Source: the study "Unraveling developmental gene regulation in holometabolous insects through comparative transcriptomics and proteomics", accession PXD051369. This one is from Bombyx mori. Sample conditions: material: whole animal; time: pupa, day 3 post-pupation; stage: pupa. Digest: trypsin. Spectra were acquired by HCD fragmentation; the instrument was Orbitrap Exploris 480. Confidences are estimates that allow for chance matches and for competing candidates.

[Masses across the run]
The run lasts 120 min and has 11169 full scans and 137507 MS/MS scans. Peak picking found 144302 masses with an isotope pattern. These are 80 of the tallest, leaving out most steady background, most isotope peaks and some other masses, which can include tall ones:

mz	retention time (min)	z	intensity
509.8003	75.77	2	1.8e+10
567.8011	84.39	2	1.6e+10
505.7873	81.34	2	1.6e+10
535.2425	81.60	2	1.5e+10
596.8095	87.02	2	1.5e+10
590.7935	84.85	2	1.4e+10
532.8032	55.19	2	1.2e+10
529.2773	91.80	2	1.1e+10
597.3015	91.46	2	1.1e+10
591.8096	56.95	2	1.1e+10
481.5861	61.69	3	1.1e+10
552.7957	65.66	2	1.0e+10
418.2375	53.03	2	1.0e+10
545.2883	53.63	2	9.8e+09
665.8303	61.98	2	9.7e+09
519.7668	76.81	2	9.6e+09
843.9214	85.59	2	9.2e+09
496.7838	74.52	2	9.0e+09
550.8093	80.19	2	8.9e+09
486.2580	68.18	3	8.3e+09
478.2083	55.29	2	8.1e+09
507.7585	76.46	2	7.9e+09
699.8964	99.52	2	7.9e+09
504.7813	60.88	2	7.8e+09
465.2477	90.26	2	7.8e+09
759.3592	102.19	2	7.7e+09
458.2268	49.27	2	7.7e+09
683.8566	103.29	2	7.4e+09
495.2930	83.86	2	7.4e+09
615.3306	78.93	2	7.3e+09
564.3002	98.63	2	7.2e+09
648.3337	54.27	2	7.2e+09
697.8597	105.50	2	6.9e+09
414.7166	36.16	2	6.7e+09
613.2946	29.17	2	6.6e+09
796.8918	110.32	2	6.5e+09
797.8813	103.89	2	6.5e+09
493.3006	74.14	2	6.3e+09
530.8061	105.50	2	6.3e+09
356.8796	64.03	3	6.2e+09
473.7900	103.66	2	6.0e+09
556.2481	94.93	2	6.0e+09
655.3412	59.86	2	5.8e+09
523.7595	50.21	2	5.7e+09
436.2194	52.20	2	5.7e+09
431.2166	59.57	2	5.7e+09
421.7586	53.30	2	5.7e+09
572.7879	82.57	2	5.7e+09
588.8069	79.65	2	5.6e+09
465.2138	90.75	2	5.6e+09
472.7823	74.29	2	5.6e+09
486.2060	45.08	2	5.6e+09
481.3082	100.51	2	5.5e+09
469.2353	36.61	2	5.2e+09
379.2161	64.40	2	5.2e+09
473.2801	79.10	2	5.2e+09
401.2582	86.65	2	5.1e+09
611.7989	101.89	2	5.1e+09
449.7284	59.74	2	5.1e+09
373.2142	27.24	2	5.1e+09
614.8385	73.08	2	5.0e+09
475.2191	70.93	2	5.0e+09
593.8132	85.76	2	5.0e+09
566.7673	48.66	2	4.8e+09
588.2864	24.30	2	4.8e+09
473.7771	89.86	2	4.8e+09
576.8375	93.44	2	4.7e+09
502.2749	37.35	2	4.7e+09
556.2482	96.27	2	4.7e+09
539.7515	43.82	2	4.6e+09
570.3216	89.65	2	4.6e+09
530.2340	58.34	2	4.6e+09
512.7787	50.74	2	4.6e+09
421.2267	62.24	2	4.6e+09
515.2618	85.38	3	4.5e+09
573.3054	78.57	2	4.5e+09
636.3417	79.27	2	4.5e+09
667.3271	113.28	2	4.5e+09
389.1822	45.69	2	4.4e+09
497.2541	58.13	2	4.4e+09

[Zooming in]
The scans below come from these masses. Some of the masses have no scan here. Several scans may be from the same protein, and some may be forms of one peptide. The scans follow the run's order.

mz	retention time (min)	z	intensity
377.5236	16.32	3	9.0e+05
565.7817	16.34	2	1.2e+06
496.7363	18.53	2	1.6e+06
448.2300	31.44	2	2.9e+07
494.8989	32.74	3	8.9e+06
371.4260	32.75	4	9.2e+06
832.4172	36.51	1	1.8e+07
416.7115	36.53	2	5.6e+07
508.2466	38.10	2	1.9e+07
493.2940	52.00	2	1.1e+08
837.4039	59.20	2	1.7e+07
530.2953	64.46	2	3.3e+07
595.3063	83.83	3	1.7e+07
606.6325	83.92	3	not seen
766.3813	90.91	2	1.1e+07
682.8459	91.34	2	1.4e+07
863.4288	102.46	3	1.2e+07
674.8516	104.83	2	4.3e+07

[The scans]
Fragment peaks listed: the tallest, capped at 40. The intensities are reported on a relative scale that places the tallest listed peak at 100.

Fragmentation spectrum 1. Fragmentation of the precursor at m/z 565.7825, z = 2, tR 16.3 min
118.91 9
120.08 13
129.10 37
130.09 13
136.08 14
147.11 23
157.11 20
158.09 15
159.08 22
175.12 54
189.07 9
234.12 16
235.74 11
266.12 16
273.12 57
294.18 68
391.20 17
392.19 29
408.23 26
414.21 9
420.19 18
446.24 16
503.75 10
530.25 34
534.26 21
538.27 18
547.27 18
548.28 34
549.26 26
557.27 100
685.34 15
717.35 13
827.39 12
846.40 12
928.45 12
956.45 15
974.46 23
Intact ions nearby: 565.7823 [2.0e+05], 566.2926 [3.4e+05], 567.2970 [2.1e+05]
Putative peptide: RQEAAEAAER (high, 99%)
Source protein: Spectrin beta chain (A0A8R2R021)
Peak annotations: y(1)-18 (157.11) | y(1)-17 (158.09) | y(1) (175.12) | b(3) (414.21) | y(4) (446.24) | b(5)-18 (538.27) | prec-17^2 (557.27) | b(6) (685.34) | y(7) (717.35) | b(8) (827.39) | y(8) (846.40) | a(9) (928.45) | b(9) (956.45) | y(9) (974.46)

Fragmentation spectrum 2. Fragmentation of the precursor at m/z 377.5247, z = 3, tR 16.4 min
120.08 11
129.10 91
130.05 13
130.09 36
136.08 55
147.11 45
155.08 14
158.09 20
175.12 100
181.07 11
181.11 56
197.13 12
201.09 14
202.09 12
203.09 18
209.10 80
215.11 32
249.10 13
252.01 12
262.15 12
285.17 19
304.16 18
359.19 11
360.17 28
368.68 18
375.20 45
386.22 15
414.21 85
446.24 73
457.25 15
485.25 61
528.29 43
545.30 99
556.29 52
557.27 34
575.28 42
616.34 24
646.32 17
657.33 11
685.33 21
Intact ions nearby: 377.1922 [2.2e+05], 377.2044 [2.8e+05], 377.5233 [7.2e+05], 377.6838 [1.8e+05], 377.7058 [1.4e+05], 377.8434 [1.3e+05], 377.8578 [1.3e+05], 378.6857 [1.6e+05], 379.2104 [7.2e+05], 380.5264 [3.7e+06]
Same neutral mass as scan 1, in a different charge state and at about the same time. Shared peaks include scan 1's b(3), b(6), y(1) and y(4).
Putative peptide: RQEAAEAAER (high, 99%)
Source protein: Spectrin beta chain (A0A8R2R021)
Peak annotations: y(1)-17 (158.09) | y(1) (175.12) | int(EA) (201.09) | b(2) (285.17) | y(2) (304.16) | y(7)^2 (359.19) | y(3) (375.20) | a(3) (386.22) | b(3) (414.21) | y(4) (446.24) | a(4) (457.25) | b(4) (485.25) | a(5) (528.29) | b(5) (556.29) | y(5)-18 (557.27) | y(5) (575.28) | y(6) (646.32) | a(6) (657.33) | b(6) (685.33)

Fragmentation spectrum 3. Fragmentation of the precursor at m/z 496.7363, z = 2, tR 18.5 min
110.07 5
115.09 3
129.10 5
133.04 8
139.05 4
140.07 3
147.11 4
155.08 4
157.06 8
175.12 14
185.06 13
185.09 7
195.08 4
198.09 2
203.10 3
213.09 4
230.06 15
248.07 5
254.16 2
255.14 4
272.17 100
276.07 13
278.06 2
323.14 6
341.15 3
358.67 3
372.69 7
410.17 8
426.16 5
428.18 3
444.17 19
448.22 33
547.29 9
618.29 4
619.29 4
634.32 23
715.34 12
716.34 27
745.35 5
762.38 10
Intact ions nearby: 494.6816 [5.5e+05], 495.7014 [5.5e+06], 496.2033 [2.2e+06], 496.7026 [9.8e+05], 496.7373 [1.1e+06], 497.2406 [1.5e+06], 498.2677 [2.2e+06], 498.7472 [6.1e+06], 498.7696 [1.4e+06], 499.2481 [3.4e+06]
Putative peptide: ETQSVGSER (high, 99%)
Source protein: Spectrin beta chain (A0A8R2R021)
Peak annotations: y(1) (175.12) | a(2) (203.10) | b(2)-18 (213.09) | b(3)-18 (341.15) | y(7)-18^2 (372.69) | b(4)-18 (428.18) | y(4) (448.22) | y(5) (547.29) | y(6) (634.32) | y(7)-17 (745.35) | y(7) (762.38)

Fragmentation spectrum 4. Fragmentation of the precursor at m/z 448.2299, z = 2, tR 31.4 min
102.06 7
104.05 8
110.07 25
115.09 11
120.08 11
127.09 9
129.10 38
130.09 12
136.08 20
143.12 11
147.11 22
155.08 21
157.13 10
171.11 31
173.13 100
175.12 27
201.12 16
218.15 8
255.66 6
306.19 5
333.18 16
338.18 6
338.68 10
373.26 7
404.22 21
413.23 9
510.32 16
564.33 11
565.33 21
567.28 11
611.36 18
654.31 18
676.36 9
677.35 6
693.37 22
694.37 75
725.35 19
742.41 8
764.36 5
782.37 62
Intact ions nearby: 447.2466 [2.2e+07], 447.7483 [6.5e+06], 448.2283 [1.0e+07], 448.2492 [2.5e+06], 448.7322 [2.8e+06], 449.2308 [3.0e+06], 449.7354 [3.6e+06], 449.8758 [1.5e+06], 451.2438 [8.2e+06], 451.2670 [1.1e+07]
Putative peptide: LGASYAGEK (high, 99%)
Source protein: Spectrin beta chain (A0A8R2R021)
Peak annotations: imm(E) (102.06) | y(1)-18 (129.10) | y(1)-17 (130.09) | imm(Y) (136.08) | a(2) (143.12) | y(1) (147.11) | b(2) (171.11) | y(3) (333.18) | y(4) (404.22) | y(5) (567.28) | y(6) (654.31) | y(7) (725.35) | y(8)-18 (764.36) | y(8) (782.37)

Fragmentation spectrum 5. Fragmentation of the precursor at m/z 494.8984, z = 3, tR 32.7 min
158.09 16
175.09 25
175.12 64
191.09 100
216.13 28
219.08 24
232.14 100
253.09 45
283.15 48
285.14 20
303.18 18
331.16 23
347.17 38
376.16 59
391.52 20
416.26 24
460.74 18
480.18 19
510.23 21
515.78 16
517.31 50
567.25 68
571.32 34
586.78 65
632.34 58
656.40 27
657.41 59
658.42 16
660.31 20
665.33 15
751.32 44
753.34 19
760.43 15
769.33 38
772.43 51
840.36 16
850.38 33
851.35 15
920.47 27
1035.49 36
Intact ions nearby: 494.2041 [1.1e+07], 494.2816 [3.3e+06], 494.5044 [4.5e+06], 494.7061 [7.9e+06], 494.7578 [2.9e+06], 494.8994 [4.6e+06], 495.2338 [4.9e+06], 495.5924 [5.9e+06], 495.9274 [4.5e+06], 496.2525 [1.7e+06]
Putative peptide: YFHDC[Carbamidomethyl]KDTLQR (high, 99%)
Source protein: Spectrin beta chain (A0A8R2R021)
Peak annotations: y(1)-17 (158.09) | y(1) (175.12) | a(2) (283.15) | y(2) (303.18) | y(9)^3 (391.52) | y(3) (416.26) | y(7)^2 (460.74) | y(4) (517.31) | y(9)^2 (586.78) | y(5) (632.34) | y(10)^2 (660.31) | y(6) (760.43) | b(6) (851.35) | y(7) (920.47) | y(8) (1035.49)

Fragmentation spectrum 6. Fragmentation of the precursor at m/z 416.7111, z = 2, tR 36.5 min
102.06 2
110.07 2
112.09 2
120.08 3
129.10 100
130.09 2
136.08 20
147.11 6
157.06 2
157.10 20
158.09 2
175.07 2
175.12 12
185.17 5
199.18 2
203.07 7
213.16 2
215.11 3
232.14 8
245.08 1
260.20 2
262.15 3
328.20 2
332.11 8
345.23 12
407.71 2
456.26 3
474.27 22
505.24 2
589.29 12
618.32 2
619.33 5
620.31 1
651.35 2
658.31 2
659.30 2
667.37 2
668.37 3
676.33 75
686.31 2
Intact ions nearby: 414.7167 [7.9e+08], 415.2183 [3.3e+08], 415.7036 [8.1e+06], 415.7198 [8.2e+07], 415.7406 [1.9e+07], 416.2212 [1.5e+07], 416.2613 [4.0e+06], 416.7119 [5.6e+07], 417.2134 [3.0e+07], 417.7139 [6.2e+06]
Putative peptide: GVSDELGR (high, 99%)
Source protein: Spectrin beta chain (A0A8R2R021)
Peak annotations: imm(E) (102.06) | imm(R-17) (112.09) | a(2) (129.10) | b(2) (157.10) | y(1)-17 (158.09) | int(SD-28) (175.07) | y(1) (175.12) | int(SD) (203.07) | y(2)-17 (215.11) | y(2) (232.14) | int(DE) (245.08) | y(3)-17 (328.20) | int(SDE) (332.11) | y(3) (345.23) | prec-18^2 (407.71) | y(4)-18 (456.26) | y(4) (474.27) | y(5) (589.29) | y(6)-17 (659.30) | y(6) (676.33)

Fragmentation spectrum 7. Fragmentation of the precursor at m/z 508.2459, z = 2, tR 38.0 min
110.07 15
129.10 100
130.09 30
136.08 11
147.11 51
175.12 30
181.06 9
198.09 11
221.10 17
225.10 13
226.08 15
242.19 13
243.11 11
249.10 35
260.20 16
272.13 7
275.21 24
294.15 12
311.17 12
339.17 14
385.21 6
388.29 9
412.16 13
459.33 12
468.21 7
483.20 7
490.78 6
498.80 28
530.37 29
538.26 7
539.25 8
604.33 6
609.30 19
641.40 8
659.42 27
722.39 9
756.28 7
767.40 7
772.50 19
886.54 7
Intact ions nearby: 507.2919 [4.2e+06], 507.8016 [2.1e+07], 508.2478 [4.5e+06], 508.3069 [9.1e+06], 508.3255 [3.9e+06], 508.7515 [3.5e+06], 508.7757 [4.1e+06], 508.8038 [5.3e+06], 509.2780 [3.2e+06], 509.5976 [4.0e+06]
Putative peptide: [Gln->pyro-Glu]-QHYASADIK (high, 99%)
Source protein: Spectrin beta chain (A0A8R2R021)
Peak annotations: imm(H) (110.07) | y(1)-18 (129.10) | y(1)-17 (130.09) | imm(Y) (136.08) | y(1) (147.11) | a(2) (221.10) | y(2)-18 (242.19) | b(2) (249.10) | y(2) (260.20) | b(3) (412.16) | b(4) (483.20) | y(6) (604.33) | y(7) (767.40)
Probable co-eluting peptide: QNLEAALKK (2+, m/z 507.80): b(2) (243.11) | y(2) (275.21) | y(3) (388.29) | y(4) (459.33) | y(5) (530.37) | y(7) (772.50) | y(8) (886.54)

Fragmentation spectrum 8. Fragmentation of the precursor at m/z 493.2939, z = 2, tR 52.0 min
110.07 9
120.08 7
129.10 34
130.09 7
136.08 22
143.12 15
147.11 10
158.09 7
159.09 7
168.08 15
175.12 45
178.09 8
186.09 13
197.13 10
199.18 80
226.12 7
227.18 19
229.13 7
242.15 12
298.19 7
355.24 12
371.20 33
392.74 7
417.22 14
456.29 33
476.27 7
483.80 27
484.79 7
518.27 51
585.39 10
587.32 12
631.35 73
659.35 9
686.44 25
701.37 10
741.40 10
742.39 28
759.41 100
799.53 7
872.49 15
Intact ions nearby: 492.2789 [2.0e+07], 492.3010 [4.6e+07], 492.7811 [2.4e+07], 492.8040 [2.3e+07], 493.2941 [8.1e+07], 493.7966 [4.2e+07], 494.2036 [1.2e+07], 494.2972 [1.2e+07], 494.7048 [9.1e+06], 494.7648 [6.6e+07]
Putative peptide: LLQLTNQR (high, 99%)
Source protein: Spectrin beta chain (A0A8R2R021)
Peak annotations: y(1)-17 (158.09) | y(1) (175.12) | a(2) (199.18) | b(2) (227.18) | int(LQ) (242.15) | b(3) (355.24) | y(6)-18^2 (371.20) | y(3) (417.22) | y(4) (518.27) | y(5) (631.35) | y(6)-18 (741.40) | y(6)-17 (742.39) | y(6) (759.41) | y(7) (872.49)

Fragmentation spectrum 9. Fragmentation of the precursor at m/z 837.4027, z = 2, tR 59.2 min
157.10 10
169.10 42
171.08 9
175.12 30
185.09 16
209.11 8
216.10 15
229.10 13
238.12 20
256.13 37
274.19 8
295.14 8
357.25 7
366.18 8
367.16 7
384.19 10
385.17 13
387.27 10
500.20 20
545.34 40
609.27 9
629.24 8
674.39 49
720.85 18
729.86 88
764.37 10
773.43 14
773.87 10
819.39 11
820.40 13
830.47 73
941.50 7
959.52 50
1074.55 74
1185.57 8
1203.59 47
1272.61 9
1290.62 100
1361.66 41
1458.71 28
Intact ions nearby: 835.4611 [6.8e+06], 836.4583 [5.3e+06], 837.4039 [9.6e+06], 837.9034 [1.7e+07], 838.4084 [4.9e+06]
Putative peptide: GASPASEDEGVEGTLVR (high, 99%)
Source protein: Spectrin beta chain (A0A8R2R021)
Peak annotations: int(GV) (157.10) | int(PA) (169.10) | y(1) (175.12) | int(SP) (185.09) | b(3) (216.10) | int(ASP-18) (238.12) | int(ASP) (256.13) | y(2) (274.19) | b(4)-18 (295.14) | b(5)-18 (366.18) | b(5) (384.19) | int(PASE) (385.17) | y(3) (387.27) | int(PASED) (500.20) | y(5) (545.34) | int(PASEDE) (629.24) | y(6) (674.39) | y(14)-18^2 (720.85) | y(14)^2 (729.86) | y(15)-18^2 (764.37) | y(8) (830.47) | y(9)-18 (941.50) | y(9) (959.52) | y(10) (1074.55) | y(11)-18 (1185.57) | y(11) (1203.59) | y(12)-18 (1272.61) | y(12) (1290.62) | y(13) (1361.66) | y(14) (1458.71)

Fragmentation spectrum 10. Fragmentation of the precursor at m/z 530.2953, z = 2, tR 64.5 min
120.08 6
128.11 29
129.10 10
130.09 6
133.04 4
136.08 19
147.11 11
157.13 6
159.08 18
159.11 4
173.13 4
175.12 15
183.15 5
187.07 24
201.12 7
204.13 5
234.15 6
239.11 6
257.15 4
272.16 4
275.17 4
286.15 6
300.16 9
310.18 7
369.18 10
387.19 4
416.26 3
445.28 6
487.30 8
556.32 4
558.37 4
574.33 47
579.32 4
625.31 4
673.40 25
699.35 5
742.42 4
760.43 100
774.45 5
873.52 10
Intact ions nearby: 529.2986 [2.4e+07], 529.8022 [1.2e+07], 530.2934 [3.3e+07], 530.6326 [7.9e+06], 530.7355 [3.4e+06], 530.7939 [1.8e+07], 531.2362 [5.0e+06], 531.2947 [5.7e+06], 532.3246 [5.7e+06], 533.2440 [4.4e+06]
Putative peptide: DAISVSALQR (high, 99%)
Source protein: Spectrin beta chain (A0A8R2R021)
Peak annotations: a(2) (159.08) | int(IS-28) (173.13) | y(1) (175.12) | b(2) (187.07) | int(IS) (201.12) | a(3) (272.16) | y(2)-17 (286.15) | b(3) (300.16) | b(4)-18 (369.18) | b(4) (387.19) | y(3) (416.26) | y(4) (487.30) | y(5) (574.33) | y(6) (673.40) | y(7)-18 (742.42) | y(7) (760.43) | y(8) (873.52)

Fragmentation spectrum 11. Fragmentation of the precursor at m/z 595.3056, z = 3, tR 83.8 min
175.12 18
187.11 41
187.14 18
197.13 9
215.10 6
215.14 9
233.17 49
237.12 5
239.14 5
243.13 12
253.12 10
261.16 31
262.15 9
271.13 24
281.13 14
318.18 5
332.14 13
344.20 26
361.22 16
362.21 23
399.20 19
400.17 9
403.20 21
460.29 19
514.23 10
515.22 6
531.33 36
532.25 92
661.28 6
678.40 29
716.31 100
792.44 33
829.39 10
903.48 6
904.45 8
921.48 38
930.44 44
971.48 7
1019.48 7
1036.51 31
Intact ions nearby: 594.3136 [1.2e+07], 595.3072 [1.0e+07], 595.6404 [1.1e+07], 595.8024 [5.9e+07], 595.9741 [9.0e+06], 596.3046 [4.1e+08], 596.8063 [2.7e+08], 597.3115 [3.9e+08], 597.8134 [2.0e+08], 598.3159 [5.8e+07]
Putative peptide: DVSGVELLMNNHQSLK (low, 60%)
Source protein: Spectrin beta chain (A0A8R2R021), if the peptide is right
Peak annotations: a(2) (187.11) | b(2) (215.10) | y(8) (971.48)

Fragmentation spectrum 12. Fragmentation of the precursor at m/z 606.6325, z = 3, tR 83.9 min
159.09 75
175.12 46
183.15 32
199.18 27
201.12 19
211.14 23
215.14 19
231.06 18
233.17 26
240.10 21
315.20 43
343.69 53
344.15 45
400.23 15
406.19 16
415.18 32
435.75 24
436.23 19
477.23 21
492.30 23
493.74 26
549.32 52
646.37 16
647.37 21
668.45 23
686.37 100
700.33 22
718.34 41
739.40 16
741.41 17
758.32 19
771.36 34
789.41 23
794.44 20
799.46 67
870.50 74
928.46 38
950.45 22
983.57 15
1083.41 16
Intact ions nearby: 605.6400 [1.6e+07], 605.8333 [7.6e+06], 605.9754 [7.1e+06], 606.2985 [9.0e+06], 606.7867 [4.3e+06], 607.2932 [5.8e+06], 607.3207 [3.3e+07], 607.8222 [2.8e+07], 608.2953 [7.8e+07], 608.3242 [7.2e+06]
Putative peptide: EREVADAWAALQAAC[Carbamidomethyl]R via the M+1 peak (medium, 80%)
Source protein: Spectrin beta chain (A0A8R2R021), if the peptide is right
Peak annotations: imm(W) (159.09) | y(1) (175.12) | y(3) (406.19) | y(4) (477.23) | b(6) (700.33) | b(7) (771.36) | y(7) (789.41)

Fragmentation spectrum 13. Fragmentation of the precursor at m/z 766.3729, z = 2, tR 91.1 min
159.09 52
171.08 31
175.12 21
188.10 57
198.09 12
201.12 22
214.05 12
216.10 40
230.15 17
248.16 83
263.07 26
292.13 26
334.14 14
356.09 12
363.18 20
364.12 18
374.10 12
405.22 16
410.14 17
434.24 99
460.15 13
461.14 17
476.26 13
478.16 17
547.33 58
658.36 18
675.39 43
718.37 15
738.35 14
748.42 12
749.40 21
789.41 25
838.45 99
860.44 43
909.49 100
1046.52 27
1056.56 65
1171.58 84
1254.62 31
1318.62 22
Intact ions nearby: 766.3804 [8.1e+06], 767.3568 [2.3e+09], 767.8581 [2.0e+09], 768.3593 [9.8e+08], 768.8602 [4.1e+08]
Putative peptide: EVADAWAALQAAC[Carbamidomethyl]R (fairly high, 90%)
Source protein: Spectrin beta chain (A0A8R2R021)
Peak annotations: imm(W) (159.09) | y(1) (175.12) | a(2) (201.12) | y(6) (718.37) | y(7) (789.41) | y(8) (860.44) | y(9) (1046.52)
Probable co-eluting peptide: NTM[Oxidation]DFAYQLWTK (2+, m/z 767.36): b(2) (216.10) | y(2) (248.16) | y(3) (434.24) | b(4) (478.16) | y(4) (547.33) | y(5) (675.39) | y(6) (838.45) | y(7) (909.49) | y(8) (1056.56) | y(9) (1171.58) | y(10) (1318.62)

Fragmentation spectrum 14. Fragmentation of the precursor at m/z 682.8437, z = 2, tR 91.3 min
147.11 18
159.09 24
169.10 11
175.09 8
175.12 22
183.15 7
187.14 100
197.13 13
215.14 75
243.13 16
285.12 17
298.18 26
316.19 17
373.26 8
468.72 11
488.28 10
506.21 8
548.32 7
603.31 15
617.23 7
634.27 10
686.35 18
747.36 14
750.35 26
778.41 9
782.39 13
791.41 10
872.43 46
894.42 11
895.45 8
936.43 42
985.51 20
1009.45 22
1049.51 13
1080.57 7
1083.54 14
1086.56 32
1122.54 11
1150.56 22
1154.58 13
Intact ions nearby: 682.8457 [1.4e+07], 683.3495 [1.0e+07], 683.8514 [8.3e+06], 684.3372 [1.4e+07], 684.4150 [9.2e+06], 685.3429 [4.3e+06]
Putative peptide: TLTLWM[Oxidation]DDVVR (fairly high, 90%)
Source protein: Spectrin beta chain (A0A8R2R021)
Peak annotations: imm(W) (159.09) | y(1) (175.12) | a(2) (187.14) | b(2)-18 (197.13) | b(2) (215.14) | b(3)-18 (298.18) | b(3) (316.19) | y(3) (373.26) | y(7)^2 (468.72) | y(4) (488.28) | y(5) (603.31) | y(6)-64 (686.35) | y(6) (750.35) | y(7)-64 (872.43) | y(7) (936.43) | y(8)-64 (985.51) | y(8) (1049.51) | y(9)-64 (1086.56) | y(9) (1150.56)

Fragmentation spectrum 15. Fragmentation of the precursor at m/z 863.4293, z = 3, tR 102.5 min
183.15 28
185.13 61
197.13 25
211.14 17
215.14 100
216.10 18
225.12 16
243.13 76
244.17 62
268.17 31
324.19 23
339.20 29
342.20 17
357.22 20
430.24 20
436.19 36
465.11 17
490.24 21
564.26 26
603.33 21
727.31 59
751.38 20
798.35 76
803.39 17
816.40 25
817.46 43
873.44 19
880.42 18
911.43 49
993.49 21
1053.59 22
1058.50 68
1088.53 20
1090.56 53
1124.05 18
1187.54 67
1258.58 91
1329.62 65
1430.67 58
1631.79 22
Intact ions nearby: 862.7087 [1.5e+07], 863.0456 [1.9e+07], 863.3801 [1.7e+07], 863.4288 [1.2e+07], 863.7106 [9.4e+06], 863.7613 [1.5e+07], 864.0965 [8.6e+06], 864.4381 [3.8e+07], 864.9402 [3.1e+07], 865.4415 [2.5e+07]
Putative peptide: ELVASSQELGQDYDHVTLLWER (fairly high, 90%)
Source protein: Spectrin beta chain (A0A8R2R021)
Peak annotations: a(2) (215.14) | b(2)-18 (225.12) | b(2) (243.13) | b(3)-18 (324.19) | b(3) (342.20) | y(3) (490.24) | y(4) (603.33) | y(13)^2 (816.40) | y(6) (817.46) | b(18)^2 (993.49) | y(8) (1053.59) | y(18)^2 (1088.53) | y(19)^2 (1124.05) | y(13) (1631.79)

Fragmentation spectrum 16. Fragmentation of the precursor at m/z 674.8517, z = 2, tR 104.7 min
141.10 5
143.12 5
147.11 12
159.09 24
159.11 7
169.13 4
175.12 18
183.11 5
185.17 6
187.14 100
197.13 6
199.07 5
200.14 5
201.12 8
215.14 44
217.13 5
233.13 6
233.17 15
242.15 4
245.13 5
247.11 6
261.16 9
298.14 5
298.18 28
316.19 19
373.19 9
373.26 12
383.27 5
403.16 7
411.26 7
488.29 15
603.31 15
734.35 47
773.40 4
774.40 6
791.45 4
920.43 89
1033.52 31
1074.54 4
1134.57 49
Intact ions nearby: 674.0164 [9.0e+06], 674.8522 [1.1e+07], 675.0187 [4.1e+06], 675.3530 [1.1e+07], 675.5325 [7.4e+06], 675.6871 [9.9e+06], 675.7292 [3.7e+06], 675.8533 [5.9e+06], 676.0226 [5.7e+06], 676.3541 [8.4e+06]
Compared with scan 14, the neutral mass is about 15.98 Da lighter. Shared peaks include that scan's b(2), b(3), y(1), y(3), y(4) and y(5). Moved by the same mass: scan 14's y(6) to 734.35, y(7) to 920.43, y(8) to 1033.52, y(9) to 1134.57.
Putative peptide: TLTLWMDDVVR (high, 99%)
Source protein: Spectrin beta chain (A0A8R2R021)
Peak annotations: imm(W) (159.09) | y(1) (175.12) | a(2) (187.14) | b(2)-18 (197.13) | b(2) (215.14) | b(3)-18 (298.18) | b(3) (316.19) | y(3) (373.26) | b(4)-18 (411.26) | y(4) (488.29) | y(5) (603.31) | y(6) (734.35) | y(7) (920.43) | y(8) (1033.52) | y(9) (1134.57)

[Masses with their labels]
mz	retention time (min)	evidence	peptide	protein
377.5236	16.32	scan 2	RQEAAEAAER	Spectrin beta chain (A0A8R2R021)
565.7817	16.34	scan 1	RQEAAEAAER	Spectrin beta chain (A0A8R2R021)
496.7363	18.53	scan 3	ETQSVGSER	Spectrin beta chain (A0A8R2R021)
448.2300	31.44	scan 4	LGASYAGEK	Spectrin beta chain (A0A8R2R021)
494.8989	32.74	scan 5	YFHDC[Carbamidomethyl]KDTLQR	Spectrin beta chain (A0A8R2R021)
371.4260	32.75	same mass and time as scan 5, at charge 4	YFHDC[Carbamidomethyl]KDTLQR	Spectrin beta chain (A0A8R2R021)
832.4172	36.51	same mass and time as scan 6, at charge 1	GVSDELGR	Spectrin beta chain (A0A8R2R021)
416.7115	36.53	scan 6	GVSDELGR	Spectrin beta chain (A0A8R2R021)
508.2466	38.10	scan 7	[Gln->pyro-Glu]-QHYASADIK	Spectrin beta chain (A0A8R2R021)
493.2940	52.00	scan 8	LLQLTNQR	Spectrin beta chain (A0A8R2R021)
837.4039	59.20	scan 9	GASPASEDEGVEGTLVR	Spectrin beta chain (A0A8R2R021)
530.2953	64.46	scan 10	DAISVSALQR	Spectrin beta chain (A0A8R2R021)
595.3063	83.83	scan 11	DVSGVELLMNNHQSLK (uncertain)	Spectrin beta chain (A0A8R2R021), if the peptide is right
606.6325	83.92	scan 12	EREVADAWAALQAAC[Carbamidomethyl]R via the M+1 peak (uncertain)	Spectrin beta chain (A0A8R2R021), if the peptide is right
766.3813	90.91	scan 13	EVADAWAALQAAC[Carbamidomethyl]R	Spectrin beta chain (A0A8R2R021)
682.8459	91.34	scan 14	TLTLWM[Oxidation]DDVVR	Spectrin beta chain (A0A8R2R021)
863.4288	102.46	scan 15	ELVASSQELGQDYDHVTLLWER	Spectrin beta chain (A0A8R2R021)
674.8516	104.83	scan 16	TLTLWMDDVVR	Spectrin beta chain (A0A8R2R021)

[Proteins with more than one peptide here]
- Scans 1, 2, 3, 4, 5, 6, 7, 8, 9, 10, 13, 14, 15 and 16: 12 peptides of Spectrin beta chain (A0A8R2R021). These scans cover residues 1718-1739, 1746-1754, 1810-1820, 1827-1844, 1870-1878, 1888-1901, 1922-1932, 1981-1989, 1992-1999, 2090-2099 and 2245-2261 of its 2403 residues. Scans 11 and 12 may belong here too.